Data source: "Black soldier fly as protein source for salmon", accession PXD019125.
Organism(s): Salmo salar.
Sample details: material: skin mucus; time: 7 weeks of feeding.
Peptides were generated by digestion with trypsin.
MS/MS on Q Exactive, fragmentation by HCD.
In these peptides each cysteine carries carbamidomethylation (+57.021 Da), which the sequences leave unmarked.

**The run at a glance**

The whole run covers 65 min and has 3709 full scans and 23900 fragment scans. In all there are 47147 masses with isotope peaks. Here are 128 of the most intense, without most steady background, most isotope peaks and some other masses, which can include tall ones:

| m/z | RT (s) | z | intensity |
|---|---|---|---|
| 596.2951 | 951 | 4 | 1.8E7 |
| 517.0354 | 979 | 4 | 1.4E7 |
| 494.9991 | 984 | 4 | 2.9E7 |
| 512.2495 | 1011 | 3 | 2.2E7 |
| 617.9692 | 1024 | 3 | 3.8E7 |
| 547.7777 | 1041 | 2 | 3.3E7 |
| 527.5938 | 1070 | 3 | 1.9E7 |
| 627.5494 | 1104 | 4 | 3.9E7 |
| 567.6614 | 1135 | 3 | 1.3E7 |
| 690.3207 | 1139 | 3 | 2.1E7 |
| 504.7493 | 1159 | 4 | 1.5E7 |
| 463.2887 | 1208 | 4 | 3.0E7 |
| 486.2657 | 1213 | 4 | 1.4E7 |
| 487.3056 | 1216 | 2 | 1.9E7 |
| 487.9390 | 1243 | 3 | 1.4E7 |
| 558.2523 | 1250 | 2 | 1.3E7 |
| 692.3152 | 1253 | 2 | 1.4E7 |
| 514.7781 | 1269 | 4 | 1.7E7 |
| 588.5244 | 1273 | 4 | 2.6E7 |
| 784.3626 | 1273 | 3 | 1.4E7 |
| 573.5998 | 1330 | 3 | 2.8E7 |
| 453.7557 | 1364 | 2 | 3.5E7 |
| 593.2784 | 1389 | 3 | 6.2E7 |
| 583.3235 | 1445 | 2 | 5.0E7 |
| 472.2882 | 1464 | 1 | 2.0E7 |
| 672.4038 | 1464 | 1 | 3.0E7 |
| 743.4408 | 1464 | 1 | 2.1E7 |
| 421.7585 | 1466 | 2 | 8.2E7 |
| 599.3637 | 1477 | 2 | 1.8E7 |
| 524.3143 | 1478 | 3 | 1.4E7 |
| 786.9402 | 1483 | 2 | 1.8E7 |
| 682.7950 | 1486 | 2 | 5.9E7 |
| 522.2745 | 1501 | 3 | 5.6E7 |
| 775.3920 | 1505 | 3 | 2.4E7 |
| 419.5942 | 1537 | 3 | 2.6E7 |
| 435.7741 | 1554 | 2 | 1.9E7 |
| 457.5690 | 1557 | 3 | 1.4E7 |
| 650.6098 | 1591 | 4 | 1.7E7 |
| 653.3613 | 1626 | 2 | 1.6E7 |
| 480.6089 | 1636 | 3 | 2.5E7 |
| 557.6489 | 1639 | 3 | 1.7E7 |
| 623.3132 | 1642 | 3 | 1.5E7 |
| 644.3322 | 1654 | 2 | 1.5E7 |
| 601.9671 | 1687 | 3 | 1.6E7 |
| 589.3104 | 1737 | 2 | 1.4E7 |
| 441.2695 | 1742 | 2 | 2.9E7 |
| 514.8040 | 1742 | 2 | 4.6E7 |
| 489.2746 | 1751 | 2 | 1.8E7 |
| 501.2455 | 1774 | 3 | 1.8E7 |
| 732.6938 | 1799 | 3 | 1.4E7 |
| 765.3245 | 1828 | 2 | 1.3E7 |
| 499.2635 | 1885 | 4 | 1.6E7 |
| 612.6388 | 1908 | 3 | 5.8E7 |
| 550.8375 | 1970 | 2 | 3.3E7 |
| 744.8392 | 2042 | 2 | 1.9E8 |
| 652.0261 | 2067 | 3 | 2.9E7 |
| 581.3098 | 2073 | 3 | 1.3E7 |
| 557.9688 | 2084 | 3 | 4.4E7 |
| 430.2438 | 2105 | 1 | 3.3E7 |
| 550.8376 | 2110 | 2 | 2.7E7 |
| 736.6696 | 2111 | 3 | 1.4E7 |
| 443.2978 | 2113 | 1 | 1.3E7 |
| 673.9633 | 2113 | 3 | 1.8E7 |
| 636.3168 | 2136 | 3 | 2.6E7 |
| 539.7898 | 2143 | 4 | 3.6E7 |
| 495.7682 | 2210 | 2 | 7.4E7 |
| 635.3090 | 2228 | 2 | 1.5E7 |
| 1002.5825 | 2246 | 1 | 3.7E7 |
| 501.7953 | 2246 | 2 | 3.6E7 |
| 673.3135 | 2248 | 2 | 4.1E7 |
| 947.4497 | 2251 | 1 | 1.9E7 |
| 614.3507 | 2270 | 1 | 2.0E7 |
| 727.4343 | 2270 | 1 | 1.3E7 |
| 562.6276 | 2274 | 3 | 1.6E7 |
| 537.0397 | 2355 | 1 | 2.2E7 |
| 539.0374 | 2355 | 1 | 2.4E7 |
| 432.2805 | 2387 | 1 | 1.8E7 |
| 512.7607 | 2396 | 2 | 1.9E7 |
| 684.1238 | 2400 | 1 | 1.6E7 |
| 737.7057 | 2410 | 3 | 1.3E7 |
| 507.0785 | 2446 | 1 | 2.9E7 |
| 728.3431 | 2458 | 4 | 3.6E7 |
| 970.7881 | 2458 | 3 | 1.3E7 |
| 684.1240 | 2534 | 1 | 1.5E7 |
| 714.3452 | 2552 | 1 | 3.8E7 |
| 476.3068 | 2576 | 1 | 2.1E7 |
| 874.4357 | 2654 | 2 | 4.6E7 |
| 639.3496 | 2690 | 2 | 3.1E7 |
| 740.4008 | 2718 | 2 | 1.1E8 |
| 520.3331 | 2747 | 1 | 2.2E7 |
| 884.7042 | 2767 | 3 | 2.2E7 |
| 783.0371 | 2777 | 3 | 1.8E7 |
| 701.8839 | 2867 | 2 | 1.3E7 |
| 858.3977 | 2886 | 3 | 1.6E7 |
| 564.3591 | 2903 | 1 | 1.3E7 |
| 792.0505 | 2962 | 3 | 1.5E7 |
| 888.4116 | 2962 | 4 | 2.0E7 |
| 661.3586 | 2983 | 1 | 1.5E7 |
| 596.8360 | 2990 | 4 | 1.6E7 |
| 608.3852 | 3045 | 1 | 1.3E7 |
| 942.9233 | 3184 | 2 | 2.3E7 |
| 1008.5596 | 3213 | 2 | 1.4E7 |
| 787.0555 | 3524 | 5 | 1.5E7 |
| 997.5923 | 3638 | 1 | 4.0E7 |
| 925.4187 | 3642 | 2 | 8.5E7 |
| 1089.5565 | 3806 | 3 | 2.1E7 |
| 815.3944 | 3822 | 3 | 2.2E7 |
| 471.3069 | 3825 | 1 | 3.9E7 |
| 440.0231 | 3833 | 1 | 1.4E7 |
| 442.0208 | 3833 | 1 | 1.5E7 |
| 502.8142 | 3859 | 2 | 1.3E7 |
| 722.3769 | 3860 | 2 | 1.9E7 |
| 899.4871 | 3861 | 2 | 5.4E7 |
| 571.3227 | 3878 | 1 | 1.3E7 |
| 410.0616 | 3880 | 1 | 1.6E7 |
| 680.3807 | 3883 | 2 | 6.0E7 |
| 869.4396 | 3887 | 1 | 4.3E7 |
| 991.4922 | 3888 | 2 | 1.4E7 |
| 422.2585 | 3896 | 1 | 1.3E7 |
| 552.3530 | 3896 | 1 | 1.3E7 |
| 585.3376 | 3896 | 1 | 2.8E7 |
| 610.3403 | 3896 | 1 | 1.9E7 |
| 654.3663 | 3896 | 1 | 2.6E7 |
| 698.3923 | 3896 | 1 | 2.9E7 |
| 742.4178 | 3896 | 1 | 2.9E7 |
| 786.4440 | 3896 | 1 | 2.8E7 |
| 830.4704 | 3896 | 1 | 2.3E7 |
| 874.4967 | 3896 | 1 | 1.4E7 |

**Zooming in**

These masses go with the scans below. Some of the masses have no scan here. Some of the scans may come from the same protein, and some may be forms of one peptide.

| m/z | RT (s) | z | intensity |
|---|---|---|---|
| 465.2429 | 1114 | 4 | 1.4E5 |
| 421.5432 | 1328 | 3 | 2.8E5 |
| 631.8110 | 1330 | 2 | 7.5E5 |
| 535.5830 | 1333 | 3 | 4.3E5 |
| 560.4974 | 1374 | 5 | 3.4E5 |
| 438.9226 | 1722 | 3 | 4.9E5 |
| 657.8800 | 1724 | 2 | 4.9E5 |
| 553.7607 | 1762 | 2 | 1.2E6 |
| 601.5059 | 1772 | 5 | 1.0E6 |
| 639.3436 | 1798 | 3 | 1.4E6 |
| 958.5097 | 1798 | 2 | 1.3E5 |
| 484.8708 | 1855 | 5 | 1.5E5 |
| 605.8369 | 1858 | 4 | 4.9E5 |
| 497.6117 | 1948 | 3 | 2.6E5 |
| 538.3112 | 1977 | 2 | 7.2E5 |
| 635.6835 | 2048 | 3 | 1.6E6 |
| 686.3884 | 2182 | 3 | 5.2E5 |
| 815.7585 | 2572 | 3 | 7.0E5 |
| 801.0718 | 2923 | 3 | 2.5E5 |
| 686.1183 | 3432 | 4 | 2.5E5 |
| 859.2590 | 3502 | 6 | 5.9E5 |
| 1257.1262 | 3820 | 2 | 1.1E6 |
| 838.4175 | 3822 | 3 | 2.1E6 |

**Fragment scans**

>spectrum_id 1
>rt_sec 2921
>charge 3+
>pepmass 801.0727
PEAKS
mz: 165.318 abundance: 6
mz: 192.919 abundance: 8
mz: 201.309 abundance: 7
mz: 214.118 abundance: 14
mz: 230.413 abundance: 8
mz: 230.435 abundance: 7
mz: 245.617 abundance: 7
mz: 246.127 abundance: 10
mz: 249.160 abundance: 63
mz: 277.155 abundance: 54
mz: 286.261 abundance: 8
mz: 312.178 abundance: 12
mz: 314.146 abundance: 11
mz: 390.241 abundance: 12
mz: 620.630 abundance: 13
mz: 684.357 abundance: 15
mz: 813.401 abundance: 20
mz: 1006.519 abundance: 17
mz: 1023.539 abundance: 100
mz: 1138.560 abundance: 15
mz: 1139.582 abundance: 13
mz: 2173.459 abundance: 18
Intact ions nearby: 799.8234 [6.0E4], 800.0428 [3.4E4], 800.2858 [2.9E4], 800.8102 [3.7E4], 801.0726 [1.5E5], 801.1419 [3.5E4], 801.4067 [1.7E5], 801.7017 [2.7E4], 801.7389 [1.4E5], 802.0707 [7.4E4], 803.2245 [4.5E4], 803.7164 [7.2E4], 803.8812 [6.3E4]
What it could be: {"YLLAQNVSTCIDPLEVCLHR": "90%"}
Annotation:
214.118,NV internal
249.160,a2
277.155,b2
312.178,y2
314.146,AQN internal
390.241,b3
684.357,y5
813.401,y6
1006.519,y8-NH3
1023.539,y8
1138.560,y9

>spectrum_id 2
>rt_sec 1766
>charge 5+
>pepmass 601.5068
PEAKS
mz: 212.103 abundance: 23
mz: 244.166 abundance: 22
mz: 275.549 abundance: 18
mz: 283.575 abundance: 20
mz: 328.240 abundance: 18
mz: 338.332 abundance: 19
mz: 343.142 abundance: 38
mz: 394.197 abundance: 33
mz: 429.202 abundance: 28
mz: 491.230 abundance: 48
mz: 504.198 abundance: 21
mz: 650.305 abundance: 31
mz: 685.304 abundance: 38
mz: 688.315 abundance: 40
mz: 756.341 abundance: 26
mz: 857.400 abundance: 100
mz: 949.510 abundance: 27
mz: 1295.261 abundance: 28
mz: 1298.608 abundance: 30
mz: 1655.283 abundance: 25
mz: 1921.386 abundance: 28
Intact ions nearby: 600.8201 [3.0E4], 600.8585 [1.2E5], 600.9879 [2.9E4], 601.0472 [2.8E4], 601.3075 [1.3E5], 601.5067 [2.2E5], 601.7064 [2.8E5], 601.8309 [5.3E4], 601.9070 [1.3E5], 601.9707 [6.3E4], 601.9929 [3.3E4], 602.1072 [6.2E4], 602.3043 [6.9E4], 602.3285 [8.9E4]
What it could be: {"ALNDHHVYLEGTLLKPNMVTAGHSCPK isolated at M+1": "90%"}
Annotation:
212.103,PN internal
244.166,y2
343.142,PNM internal
394.197,b7 2+
429.202,y8 2+
491.230,y4
504.198,NDHH internal
685.304,y6
688.315,b6
756.341,y7
857.400,y8
949.510,b17-H2O 2+
1298.608,y12

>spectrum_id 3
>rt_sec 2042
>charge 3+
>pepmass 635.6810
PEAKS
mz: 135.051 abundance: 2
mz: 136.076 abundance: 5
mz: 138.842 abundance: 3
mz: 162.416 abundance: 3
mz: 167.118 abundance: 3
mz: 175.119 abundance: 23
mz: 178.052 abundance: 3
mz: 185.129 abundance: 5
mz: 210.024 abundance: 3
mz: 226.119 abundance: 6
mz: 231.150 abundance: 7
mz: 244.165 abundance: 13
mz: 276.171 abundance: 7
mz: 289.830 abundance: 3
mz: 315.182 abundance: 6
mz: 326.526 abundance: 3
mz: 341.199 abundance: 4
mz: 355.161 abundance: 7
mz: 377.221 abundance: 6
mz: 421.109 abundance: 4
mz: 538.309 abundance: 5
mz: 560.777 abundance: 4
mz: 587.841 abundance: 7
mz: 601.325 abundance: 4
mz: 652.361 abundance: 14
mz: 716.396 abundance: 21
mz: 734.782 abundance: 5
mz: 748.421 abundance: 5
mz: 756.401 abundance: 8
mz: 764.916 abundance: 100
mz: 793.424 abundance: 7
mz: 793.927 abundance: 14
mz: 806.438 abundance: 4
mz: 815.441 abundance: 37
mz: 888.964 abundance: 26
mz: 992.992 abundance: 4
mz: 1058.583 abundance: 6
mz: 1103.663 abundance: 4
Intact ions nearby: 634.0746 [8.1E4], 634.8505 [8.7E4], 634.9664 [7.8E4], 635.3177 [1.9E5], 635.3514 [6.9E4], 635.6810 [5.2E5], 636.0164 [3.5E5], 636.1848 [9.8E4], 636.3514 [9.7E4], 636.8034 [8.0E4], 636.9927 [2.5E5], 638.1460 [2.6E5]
What it could be: {"KFTPQEVGMATVTALRR": "99%"}
Annotation:
175.119,y1
185.129,AL internal
226.119,PQ internal
276.171,b2
355.161,PQE internal
377.221,b3
538.309,y10 2+
587.841,y11 2+
652.361,y12 2+
716.396,y13 2+
756.401,y14-NH3 2+
764.916,y14 2+
806.438,y15-H2O 2+
815.441,y15 2+
888.964,y16 2+
1058.583,y10-NH3

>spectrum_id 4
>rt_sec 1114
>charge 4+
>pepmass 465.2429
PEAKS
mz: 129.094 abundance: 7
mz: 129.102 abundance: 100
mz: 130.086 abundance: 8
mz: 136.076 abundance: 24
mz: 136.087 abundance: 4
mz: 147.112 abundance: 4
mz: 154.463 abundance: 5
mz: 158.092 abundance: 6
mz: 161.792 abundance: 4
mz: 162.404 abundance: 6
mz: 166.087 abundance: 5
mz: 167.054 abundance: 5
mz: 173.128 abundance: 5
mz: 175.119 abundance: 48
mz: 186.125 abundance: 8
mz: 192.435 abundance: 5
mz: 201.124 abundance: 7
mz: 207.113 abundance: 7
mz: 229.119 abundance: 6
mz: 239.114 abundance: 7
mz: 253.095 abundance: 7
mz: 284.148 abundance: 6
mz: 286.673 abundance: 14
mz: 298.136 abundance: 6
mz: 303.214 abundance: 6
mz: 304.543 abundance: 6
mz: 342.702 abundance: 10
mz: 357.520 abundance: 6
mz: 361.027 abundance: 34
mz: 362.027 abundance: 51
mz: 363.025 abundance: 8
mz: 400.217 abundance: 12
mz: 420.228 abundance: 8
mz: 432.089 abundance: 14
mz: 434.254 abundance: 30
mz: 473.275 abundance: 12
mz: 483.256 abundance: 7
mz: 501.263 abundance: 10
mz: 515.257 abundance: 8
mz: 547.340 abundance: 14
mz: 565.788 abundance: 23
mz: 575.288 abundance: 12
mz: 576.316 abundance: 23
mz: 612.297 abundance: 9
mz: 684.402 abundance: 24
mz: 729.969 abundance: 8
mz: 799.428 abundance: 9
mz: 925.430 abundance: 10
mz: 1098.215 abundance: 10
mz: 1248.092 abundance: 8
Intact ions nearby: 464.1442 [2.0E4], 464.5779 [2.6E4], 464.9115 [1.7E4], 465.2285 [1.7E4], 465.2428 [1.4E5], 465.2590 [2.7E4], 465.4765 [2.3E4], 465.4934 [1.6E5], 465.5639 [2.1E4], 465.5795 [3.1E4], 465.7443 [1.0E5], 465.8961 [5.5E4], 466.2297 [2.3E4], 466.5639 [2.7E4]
What it could be: {"VGKDTVQTTEDHIMKR": "99%"}
Annotation:
129.102,a2
158.092,y1-NH3
173.128,TV-CO internal
175.119,y1
186.125,GK internal
201.124,TV internal
253.095,DH internal
303.214,y2
342.702,y5 2+
400.217,b4
434.254,y3
473.275,a5
483.256,b5-H2O
501.263,b5
515.257,y8 2+
547.340,y4
565.788,y9 2+
684.402,y5
799.428,y6

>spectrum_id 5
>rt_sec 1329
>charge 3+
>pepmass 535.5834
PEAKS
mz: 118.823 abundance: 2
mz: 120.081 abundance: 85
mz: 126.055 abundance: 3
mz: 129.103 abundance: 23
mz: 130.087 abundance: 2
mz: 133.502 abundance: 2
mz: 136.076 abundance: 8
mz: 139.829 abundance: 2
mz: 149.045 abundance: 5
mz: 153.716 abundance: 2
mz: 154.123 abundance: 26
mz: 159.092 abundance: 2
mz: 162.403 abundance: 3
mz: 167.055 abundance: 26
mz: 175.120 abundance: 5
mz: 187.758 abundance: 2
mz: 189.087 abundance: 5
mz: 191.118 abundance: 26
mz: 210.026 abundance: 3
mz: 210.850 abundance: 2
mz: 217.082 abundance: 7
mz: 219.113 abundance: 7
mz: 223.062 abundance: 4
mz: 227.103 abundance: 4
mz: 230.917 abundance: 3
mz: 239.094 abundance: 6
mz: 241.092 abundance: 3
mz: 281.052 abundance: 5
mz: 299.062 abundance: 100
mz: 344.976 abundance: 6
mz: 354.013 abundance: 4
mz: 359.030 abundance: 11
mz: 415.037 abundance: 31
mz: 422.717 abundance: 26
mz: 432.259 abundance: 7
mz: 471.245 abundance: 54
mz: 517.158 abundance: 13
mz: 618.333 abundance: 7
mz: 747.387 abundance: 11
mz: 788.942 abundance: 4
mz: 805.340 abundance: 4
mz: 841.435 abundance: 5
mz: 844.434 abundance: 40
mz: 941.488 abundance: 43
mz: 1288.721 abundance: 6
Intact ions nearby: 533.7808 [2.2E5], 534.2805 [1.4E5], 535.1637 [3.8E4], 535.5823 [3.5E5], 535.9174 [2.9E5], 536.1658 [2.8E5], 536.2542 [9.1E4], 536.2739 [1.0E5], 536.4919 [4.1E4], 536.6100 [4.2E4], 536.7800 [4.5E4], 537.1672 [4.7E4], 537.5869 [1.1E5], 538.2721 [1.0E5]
What it could be: {"FASENDPPEWKER": "99%"}
Annotation:
120.081,immonium F
159.092,immonium W
175.120,y1
189.087,SE-CO internal
191.118,a2
217.082,SE internal
219.113,b2
227.103,PE internal
422.717,y6 2+
432.259,y3
471.245,y7 2+
618.333,y4
747.387,y5
844.434,y6
941.488,y7

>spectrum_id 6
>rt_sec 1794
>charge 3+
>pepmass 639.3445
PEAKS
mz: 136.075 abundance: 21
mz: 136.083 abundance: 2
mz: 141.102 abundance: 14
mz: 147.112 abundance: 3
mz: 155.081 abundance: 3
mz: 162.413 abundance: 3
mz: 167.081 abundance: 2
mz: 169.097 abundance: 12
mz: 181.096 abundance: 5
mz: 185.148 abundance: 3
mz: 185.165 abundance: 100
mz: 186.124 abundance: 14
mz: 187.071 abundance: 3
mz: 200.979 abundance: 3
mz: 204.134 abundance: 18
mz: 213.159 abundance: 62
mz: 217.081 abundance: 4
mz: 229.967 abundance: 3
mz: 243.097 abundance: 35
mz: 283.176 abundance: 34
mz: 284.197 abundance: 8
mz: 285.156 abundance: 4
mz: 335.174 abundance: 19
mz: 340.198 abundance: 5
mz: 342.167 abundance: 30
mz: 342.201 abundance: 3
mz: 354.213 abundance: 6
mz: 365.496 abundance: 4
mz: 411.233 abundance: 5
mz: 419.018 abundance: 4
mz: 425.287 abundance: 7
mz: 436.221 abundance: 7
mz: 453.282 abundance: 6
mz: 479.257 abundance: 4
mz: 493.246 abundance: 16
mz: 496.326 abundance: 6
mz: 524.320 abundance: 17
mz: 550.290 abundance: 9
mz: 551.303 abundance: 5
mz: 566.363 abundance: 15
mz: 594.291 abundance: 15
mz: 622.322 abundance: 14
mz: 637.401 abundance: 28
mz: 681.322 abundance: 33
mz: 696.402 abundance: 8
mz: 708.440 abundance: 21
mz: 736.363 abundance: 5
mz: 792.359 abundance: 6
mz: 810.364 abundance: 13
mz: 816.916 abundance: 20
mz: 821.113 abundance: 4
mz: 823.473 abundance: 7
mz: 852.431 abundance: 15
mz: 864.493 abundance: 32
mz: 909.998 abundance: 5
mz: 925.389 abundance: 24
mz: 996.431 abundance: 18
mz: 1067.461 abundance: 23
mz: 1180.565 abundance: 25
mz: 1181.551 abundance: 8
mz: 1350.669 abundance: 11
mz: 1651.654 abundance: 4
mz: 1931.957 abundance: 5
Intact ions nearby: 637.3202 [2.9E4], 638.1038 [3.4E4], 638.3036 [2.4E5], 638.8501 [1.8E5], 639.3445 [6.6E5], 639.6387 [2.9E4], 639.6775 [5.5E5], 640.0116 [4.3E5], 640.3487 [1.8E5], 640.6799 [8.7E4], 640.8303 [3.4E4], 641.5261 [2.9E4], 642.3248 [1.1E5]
What it could be: {"IVAPGKGILAADESTGTMGK": "99%"}
Annotation:
141.102,AP-CO internal
147.112,y1
155.081,PG internal
169.097,AP internal
185.165,a2
186.124,y2-H2O
187.071,AD internal
204.134,y2
213.159,b2
217.081,ES internal
283.176,PGK internal
284.197,b3
335.174,y3
340.198,PGKG internal
354.213,APGK internal
425.287,b9 2+
436.221,y4
453.282,PGKGI internal
493.246,y5
566.363,b6
594.291,y6
681.322,y7
792.359,y8-H2O
810.364,y8
816.916,y17 2+
852.431,y18 2+
925.389,y9
996.431,y10
1067.461,y11
1180.565,y12
1350.669,y14

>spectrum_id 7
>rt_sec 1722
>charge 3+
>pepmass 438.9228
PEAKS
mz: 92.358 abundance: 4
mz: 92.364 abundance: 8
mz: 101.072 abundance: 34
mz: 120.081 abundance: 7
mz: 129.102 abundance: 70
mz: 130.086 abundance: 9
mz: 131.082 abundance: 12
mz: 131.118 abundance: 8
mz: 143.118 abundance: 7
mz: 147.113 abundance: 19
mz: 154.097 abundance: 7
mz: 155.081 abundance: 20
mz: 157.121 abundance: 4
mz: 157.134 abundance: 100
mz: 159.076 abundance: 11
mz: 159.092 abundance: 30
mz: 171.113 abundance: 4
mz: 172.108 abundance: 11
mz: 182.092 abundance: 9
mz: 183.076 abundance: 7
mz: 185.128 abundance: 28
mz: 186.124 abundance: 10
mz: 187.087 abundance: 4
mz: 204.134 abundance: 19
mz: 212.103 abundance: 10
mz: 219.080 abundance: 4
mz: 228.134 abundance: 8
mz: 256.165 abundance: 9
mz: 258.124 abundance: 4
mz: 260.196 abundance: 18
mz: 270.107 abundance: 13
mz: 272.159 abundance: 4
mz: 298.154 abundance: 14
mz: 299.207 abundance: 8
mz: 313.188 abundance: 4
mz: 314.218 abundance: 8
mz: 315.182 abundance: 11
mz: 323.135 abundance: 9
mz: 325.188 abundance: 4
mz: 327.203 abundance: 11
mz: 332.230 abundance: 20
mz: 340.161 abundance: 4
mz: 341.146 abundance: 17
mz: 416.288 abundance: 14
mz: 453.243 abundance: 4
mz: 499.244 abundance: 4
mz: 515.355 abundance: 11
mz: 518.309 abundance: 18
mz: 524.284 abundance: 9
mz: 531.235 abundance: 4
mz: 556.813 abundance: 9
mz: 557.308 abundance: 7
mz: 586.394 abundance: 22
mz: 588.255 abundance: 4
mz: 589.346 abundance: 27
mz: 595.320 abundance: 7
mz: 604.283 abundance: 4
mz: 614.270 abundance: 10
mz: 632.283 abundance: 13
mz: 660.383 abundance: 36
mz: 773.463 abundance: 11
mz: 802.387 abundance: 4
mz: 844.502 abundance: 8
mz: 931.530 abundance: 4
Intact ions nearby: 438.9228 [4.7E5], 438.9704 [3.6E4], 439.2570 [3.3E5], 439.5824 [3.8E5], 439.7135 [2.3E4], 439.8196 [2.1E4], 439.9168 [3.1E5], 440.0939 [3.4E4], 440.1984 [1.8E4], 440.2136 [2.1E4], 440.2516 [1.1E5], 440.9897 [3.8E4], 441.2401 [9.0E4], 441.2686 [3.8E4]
What it could be: {"ALQASALAAWKGK": "99%"}
Annotation:
101.072,immonium Q
129.102,y1-H2O
130.086,y1-NH3
131.082,AS-CO internal
147.113,y1
157.134,a2
159.076,AS internal
159.092,immonium W
185.128,b2
186.124,y2-H2O
204.134,y2
256.165,ALA internal
258.124,AW internal
272.159,SAL internal
313.188,b3
314.218,y3-H2O
315.182,WK internal
327.203,ALAA internal
332.230,y3
453.243,b5-H2O
518.309,y4
524.284,b6-H2O
556.813,y11-H2O 2+
557.308,y11-NH3 2+
589.346,y5
660.383,y6
773.463,y7
844.502,y8
931.530,y9
Apparently also in the isolation window: DMRQTVAVGVIK (3+, m/z 439.58): y2 260.196, y4 416.288, y5 515.355, b4 531.235, y6 586.394, b5 632.283, b7 802.387

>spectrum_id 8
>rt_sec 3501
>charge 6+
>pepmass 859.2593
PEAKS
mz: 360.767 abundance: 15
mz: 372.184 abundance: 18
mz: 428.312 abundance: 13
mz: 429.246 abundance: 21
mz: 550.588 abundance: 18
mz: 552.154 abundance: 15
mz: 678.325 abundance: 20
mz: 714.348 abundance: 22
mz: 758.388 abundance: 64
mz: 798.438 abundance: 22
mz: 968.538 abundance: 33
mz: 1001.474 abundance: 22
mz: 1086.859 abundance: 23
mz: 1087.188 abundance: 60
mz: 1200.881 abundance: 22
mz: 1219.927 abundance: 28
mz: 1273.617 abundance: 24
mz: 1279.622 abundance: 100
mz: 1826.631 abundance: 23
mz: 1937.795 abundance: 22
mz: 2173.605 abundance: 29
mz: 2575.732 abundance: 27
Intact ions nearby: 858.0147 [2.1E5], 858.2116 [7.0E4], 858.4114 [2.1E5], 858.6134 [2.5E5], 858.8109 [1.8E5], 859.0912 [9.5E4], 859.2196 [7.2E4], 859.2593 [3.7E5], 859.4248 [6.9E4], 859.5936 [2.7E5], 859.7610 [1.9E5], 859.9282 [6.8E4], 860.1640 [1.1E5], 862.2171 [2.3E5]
What it could be: no reliable match

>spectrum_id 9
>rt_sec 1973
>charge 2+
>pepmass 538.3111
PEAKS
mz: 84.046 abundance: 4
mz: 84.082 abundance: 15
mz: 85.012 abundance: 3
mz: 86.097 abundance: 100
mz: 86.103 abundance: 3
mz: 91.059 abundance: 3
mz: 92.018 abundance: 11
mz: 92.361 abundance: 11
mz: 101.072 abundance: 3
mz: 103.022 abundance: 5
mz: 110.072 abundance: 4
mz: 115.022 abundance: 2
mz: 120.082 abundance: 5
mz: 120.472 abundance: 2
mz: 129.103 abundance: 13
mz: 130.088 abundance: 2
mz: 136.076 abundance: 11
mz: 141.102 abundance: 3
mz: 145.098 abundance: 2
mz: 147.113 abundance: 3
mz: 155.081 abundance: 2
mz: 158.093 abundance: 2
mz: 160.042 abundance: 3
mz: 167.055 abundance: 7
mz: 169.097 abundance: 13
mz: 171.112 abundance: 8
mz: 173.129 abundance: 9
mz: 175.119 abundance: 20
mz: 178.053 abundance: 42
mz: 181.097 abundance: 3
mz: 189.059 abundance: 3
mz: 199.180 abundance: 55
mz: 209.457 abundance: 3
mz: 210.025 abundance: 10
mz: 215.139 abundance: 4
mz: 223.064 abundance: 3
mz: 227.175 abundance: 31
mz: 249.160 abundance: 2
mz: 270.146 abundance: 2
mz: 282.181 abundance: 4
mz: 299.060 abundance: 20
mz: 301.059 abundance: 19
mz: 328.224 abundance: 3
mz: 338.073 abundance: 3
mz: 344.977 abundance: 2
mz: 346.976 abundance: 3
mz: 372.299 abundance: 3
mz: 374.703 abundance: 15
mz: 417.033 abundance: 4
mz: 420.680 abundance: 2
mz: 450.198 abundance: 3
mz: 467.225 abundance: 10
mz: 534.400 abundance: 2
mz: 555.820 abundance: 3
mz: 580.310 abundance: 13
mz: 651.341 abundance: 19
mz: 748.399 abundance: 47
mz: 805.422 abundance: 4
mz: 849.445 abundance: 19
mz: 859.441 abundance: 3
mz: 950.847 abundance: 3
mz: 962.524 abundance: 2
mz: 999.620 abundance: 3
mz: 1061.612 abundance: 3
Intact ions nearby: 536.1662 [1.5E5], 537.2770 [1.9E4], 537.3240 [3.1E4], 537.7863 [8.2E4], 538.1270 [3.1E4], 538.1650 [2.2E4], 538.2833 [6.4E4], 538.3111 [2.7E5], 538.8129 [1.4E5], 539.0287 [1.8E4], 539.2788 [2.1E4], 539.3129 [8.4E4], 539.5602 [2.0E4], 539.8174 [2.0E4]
What it could be: {"ILTPAIYER": "99%"}
Annotation:
84.046,immonium E-H2O
86.097,immonium L/I
136.076,immonium Y
141.102,PA-CO internal
158.093,y1-NH3
169.097,PA internal
175.119,y1
199.180,a2
215.139,LT internal
227.175,b2
270.146,TPA internal
282.181,PAI internal
328.224,b3
374.703,y6 2+
450.198,y3-NH3
467.225,y3
580.310,y4
651.341,y5
748.399,y6
849.445,y7
962.524,y8

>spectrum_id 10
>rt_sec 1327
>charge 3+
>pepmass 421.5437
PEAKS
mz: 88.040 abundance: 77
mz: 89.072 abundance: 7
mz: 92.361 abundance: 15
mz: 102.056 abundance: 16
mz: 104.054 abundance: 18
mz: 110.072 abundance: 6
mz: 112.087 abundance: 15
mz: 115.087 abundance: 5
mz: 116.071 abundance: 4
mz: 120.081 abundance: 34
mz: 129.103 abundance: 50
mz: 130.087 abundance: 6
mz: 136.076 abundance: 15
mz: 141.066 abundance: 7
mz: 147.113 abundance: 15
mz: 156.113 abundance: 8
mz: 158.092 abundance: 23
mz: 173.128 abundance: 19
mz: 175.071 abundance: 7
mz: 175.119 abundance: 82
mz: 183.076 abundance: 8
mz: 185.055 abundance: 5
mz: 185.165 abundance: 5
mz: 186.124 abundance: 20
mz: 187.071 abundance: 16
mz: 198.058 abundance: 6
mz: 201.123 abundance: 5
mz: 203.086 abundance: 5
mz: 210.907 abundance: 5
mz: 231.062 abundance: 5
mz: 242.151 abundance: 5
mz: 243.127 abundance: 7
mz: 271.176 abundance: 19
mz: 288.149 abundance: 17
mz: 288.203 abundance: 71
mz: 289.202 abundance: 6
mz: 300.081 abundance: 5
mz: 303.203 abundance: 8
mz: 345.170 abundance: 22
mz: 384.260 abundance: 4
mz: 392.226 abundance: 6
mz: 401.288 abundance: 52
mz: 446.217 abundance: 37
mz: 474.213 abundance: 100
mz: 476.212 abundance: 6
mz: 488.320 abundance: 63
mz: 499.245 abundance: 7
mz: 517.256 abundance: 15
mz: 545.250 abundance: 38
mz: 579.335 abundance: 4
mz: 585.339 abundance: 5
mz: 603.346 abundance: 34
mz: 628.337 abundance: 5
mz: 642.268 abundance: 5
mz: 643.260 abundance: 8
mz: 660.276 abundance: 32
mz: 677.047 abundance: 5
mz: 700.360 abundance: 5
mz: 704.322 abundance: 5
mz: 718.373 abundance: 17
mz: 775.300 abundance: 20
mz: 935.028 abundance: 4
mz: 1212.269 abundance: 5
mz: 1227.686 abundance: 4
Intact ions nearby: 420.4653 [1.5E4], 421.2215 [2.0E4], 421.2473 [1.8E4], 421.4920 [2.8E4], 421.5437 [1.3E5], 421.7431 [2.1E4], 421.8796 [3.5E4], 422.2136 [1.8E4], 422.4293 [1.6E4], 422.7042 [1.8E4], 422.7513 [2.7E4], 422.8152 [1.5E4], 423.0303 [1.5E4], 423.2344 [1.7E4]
What it could be: {"RMGEADDSLLR": "99%"}
Annotation:
88.040,immonium D
102.056,immonium E
104.054,immonium M
112.087,immonium R-NH3
158.092,y1-NH3
173.128,SL-CO internal
175.119,y1
187.071,GE internal
201.123,SL internal
231.062,DD internal
271.176,y2-NH3
288.149,b2
288.203,y2
345.170,b3
384.260,y3-NH3
401.288,y3
446.217,a4
474.213,b4
488.320,y4
517.256,a5
545.250,b5
585.339,y5-H2O
603.346,y5
642.268,b6-H2O
660.276,b6
700.360,y6-H2O
718.373,y6
775.300,b7

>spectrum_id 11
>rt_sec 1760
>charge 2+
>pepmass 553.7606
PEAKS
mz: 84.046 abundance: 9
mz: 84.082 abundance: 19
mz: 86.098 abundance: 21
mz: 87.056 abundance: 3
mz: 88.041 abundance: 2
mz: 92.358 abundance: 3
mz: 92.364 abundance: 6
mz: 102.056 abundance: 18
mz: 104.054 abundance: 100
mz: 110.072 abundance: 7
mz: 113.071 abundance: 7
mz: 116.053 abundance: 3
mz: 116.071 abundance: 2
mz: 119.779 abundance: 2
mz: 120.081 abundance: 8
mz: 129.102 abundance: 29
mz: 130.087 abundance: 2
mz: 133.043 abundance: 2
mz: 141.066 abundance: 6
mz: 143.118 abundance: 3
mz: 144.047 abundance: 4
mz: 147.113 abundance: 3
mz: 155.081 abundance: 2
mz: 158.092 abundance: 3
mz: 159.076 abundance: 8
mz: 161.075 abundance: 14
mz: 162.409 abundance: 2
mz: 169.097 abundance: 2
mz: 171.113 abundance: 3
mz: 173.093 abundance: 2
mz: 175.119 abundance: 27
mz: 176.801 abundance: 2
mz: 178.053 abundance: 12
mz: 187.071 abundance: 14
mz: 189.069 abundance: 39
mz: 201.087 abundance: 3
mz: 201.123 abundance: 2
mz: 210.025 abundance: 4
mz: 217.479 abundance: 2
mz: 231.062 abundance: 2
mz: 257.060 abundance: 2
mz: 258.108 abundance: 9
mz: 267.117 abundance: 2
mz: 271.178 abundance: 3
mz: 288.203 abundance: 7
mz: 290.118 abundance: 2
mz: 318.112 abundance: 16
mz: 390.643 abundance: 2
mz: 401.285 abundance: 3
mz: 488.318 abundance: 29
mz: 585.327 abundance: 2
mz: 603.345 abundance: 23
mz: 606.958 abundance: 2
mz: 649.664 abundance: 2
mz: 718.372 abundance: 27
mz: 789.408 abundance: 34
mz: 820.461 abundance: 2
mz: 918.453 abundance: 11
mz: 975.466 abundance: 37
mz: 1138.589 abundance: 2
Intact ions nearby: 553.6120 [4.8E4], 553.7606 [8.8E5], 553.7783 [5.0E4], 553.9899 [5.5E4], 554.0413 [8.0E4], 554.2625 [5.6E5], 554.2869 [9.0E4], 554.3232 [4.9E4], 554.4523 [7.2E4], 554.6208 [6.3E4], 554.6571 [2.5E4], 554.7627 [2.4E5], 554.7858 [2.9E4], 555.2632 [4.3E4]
Against scan 10, this peptide measures about 156.10 Da lighter. The peaks in common include scan 10's y1, y2, y3, y4, y5 and y6. Moved by the same mass: that scan's b3 to 189.069 (b2 here), b4 to 318.112 (b3 here).
What it could be: {"MGEADDSLLR": "99%"}
Annotation:
84.046,immonium E-H2O
86.098,immonium L/I
88.041,immonium D
102.056,immonium E
104.054,immonium M
158.092,y1-NH3
159.076,GE-CO internal
161.075,a2
173.093,EA-CO internal
175.119,y1
187.071,GE internal
189.069,b2
201.087,EA internal
201.123,SL internal
231.062,DD internal
258.108,GEA internal
271.178,y2-NH3
288.203,y2
290.118,a3
318.112,b3
401.285,y3
488.318,y4
603.345,y5
718.372,y6
789.408,y7
918.453,y8
975.466,y9

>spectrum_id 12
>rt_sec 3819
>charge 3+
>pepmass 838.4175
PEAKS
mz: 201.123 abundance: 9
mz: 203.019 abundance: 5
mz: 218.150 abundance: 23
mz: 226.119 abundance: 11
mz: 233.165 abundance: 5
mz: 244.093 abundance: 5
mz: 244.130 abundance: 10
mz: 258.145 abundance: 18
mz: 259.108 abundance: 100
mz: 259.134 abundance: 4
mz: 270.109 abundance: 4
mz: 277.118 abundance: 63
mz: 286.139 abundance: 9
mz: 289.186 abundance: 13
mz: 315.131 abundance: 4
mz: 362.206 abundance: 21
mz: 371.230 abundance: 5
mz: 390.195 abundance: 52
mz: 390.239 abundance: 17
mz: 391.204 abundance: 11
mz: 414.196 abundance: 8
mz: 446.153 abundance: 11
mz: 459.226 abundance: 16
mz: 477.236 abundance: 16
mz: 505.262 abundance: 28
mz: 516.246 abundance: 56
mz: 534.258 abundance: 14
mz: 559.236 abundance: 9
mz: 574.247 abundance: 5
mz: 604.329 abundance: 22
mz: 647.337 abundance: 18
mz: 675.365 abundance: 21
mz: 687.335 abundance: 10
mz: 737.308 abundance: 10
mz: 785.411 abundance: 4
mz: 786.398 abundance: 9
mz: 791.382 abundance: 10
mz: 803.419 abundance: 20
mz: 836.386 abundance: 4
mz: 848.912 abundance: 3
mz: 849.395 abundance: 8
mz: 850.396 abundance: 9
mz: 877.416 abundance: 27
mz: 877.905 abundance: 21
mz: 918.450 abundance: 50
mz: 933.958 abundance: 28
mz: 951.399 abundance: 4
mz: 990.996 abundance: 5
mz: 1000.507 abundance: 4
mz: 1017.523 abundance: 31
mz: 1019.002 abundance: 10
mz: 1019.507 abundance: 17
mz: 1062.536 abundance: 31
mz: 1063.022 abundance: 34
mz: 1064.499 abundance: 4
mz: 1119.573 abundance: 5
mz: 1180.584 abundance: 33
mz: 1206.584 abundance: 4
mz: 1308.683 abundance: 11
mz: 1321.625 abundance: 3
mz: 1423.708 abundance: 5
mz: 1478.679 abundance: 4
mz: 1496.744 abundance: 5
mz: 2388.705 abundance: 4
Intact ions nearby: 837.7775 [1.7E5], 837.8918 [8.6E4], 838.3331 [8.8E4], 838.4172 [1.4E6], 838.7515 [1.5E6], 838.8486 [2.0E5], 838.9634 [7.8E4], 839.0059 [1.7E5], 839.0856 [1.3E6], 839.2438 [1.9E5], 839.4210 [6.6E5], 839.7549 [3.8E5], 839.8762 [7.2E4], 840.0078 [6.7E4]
What it could be: {"[Acetyl]-SFLSGILGDSADKYVDQAVDTAAK": "99%"}
Annotation:
201.123,y2-NH3
218.150,y2
244.093,DQ internal
244.130,y5-H2O 2+
258.145,LSG internal
259.108,b2-H2O
277.118,b2
286.139,LGD internal
289.186,y3
315.131,DQA internal
362.206,a3
371.230,LSGI internal
390.195,b3
390.239,y4
414.196,VDQA internal
459.226,b4-H2O
477.236,b4
505.262,y5
516.246,b5-H2O
534.258,b5
604.329,y6
647.337,b6
675.365,y7
785.411,y8-H2O
786.398,y8-NH3
791.382,y15 2+
803.419,y8
848.912,y16 2+
877.416,y17 2+
918.450,y9
933.958,y18 2+
1000.507,y10-NH3
1017.523,y10
1019.002,y20 2+
1019.507,b10
1062.536,y21 2+
1180.584,y11
1308.683,y12
1423.708,y13
1496.744,b14

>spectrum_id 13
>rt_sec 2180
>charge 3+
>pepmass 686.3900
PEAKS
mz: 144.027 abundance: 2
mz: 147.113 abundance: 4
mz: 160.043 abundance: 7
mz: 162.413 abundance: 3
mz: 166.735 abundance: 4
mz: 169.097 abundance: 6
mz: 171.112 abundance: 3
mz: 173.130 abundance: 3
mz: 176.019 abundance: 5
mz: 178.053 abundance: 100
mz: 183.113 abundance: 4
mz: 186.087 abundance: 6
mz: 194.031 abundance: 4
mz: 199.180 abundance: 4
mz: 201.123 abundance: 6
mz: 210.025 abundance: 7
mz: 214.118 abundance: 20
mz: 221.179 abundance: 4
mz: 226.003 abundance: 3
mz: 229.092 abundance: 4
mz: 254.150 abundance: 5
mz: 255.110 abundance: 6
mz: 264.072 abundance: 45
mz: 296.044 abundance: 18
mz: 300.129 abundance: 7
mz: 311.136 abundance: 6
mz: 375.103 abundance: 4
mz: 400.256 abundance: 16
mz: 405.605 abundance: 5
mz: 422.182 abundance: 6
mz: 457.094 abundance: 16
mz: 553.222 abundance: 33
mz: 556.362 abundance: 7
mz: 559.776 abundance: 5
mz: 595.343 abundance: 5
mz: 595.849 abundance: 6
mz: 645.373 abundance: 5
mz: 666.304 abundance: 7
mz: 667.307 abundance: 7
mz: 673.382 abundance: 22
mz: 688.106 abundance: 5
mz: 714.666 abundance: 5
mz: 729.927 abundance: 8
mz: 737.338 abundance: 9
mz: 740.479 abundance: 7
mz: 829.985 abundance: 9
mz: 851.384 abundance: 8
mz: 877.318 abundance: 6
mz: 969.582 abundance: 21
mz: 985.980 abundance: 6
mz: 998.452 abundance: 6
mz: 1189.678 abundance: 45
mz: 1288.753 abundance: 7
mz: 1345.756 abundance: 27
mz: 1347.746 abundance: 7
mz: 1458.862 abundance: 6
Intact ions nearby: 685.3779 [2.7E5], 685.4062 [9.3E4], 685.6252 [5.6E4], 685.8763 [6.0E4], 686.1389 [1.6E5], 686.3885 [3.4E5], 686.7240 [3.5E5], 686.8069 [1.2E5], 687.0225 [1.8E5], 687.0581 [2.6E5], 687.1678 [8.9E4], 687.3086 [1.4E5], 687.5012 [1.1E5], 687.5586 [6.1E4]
What it could be: {"VNNASLIGVGYTQALRPGVK": "99%"}
Annotation:
147.113,y1
214.118,b2
254.150,PGV internal
300.129,NNA internal
311.136,b3-NH3
400.256,y4
556.362,y5
595.343,y11 2+
595.849,y11 2+ isotope
673.382,y13 2+
729.927,y14 2+
740.479,y7
829.985,y16 2+
969.582,y9
1189.678,y11
1288.753,y12
1345.756,y13
1458.862,y14

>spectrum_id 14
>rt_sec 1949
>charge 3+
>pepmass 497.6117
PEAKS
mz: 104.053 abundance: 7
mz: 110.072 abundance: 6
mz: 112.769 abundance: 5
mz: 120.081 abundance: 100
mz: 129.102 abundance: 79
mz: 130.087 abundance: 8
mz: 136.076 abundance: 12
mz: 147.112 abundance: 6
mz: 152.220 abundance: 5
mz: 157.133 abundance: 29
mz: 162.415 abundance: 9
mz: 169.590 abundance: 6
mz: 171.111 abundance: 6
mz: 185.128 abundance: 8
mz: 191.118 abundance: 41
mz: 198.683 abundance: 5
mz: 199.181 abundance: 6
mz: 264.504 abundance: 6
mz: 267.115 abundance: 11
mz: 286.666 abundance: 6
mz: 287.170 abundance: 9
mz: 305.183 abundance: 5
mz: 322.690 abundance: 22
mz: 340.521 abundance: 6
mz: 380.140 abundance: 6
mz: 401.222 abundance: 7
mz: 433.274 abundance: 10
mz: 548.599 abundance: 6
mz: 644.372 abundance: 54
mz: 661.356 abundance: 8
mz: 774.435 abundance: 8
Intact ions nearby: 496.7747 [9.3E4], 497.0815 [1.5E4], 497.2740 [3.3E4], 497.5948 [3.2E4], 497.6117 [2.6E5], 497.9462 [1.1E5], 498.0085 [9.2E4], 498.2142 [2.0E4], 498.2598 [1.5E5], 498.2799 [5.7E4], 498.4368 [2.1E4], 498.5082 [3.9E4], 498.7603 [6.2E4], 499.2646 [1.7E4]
What it could be: {"LALDTSFVPNTGKK": "80%"}
Annotation:
120.081,immonium F
129.102,y1-H2O
130.087,y1-NH3
147.112,y1
157.133,a2
185.128,b2
287.170,TGK internal
322.690,y6 2+
433.274,y4
644.372,y6

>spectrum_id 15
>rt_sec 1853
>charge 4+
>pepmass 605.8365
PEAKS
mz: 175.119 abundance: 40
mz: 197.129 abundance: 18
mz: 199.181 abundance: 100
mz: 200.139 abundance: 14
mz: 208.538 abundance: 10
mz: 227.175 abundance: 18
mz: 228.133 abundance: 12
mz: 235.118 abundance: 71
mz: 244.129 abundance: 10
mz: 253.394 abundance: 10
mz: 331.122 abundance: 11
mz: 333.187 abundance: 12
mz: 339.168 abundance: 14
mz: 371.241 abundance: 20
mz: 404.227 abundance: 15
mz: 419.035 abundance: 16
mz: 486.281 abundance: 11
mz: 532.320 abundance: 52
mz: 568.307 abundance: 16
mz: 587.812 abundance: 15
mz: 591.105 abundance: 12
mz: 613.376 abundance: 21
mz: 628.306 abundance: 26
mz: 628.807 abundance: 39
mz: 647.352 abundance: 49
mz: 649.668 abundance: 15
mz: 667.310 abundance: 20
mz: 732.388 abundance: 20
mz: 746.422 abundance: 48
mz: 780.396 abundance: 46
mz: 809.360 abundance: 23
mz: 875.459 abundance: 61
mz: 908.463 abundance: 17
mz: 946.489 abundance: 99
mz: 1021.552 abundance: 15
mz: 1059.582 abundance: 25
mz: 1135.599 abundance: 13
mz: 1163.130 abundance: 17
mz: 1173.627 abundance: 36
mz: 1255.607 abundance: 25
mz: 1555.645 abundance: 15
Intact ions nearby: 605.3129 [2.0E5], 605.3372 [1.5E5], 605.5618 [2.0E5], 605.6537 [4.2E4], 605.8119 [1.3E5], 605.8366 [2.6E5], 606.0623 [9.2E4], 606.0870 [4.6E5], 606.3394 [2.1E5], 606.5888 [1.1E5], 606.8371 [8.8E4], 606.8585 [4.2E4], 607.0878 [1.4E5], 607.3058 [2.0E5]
What it could be: {"IIGAKDHASIQINIAEVDKATGR": "99%"}
Annotation:
175.119,y1
199.181,a2
200.139,AK internal
227.175,b2
228.133,IN internal
244.129,KD internal
333.187,y3
404.227,y4
532.320,y5
647.352,y6
746.422,y7
875.459,y8
946.489,y9
1059.582,y10
1173.627,y11

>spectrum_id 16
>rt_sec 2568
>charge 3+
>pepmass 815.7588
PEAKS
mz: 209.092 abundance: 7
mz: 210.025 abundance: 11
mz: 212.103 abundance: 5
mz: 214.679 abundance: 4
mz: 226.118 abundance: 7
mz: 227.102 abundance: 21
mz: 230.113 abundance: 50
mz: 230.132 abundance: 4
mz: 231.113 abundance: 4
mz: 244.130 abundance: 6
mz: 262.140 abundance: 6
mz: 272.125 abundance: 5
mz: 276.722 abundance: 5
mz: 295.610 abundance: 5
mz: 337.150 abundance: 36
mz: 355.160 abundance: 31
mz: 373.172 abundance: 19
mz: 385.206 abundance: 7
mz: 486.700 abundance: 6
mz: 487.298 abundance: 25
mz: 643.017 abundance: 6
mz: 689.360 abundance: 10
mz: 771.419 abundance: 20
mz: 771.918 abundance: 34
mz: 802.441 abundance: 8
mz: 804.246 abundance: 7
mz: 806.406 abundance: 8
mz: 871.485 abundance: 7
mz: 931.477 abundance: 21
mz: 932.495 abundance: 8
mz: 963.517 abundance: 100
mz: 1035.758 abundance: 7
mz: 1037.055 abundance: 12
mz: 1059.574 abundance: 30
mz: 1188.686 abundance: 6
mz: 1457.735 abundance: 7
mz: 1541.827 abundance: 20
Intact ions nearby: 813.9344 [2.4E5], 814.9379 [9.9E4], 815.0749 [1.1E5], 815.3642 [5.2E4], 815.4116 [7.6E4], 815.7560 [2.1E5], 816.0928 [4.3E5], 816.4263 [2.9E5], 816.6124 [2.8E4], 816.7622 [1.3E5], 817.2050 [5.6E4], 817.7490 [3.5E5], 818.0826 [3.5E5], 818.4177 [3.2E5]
What it could be: {"[Acetyl]-TTQFPSLSPEQKKELSDIAQR": "90%"}
Annotation:
212.103,TQ-H2O internal
227.102,b2-H2O
230.113,TQ internal
355.160,b3-H2O
373.172,b3
385.206,PSLS internal
487.298,y4
689.360,y6
771.419,y13 2+
771.918,y13 2+ isotope
802.441,y7
871.485,y15 2+
931.477,y8
963.517,y17 2+
1037.055,y18 2+
1059.574,y9
1541.827,y13

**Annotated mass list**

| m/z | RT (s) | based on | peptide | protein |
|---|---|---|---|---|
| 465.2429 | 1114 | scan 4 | VGKDTVQTTEDHIMKR | Vinculin (A0A1S3Q8Q1) |
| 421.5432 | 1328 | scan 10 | RMGEADDSLLR | RS21 |
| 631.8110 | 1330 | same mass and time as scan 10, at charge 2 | RMGEADDSLLR | RS21 |
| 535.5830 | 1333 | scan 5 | FASENDPPEWKER | RANG |
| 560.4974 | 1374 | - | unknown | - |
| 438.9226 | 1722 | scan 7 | ALQASALAAWKGK | ALDOB |
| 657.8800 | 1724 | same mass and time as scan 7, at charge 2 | ALQASALAAWKGK | ALDOB |
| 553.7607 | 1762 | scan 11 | MGEADDSLLR | RS21 |
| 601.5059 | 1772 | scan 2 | ALNDHHVYLEGTLLKPNMVTAGHSCPK isolated at M+1 | ALDOB |
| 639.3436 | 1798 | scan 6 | IVAPGKGILAADESTGTMGK | ALDOB |
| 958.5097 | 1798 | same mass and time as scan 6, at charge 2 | IVAPGKGILAADESTGTMGK | ALDOB |
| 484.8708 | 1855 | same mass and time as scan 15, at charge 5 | IIGAKDHASIQINIAEVDKATGR | RS21 |
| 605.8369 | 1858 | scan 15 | IIGAKDHASIQINIAEVDKATGR | RS21 |
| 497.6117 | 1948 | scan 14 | LALDTSFVPNTGKK (uncertain) | Non-selective voltage-gated ion channel VDAC3 (A0A1S3PF95), if the peptide is right |
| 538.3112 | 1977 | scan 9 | ILTPAIYER | KCRT |
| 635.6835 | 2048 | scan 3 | KFTPQEVGMATVTALRR | ALDOB |
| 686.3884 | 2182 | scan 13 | VNNASLIGVGYTQALRPGVK | Non-selective voltage-gated ion channel VDAC3 (A0A1S3PF95) |
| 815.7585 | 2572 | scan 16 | [Acetyl]-TTQFPSLSPEQKKELSDIAQR | ALDOB |
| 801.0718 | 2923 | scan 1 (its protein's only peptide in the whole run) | YLLAQNVSTCIDPLEVCLHR | Bleomycin hydrolase (A0A1S3SYT5) (rests on one peptide) |
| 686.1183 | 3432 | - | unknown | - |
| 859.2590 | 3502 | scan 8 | unknown | - |
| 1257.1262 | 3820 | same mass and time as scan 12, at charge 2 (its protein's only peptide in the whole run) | [Acetyl]-SFLSGILGDSADKYVDQAVDTAAK | RNA-binding protein cabeza (A0A1S3S0N2) (rests on one peptide) |
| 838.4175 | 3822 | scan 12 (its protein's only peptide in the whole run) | [Acetyl]-SFLSGILGDSADKYVDQAVDTAAK | RNA-binding protein cabeza (A0A1S3S0N2) (rests on one peptide) |

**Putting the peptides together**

- Scans 2, 3, 6, 7 and 16: 5 peptides of Fructose-bisphosphate aldolase (ALDOB, O73866). These scans cover residues 2-42, 214-257 and 303-315 of its 362 residues.
- Scans 10, 11 and 15: 3 peptides of Small ribosomal subunit protein eS21 (RS21, B5XGU1). These scans cover residues 39-61 and 77-87 of its 99 residues.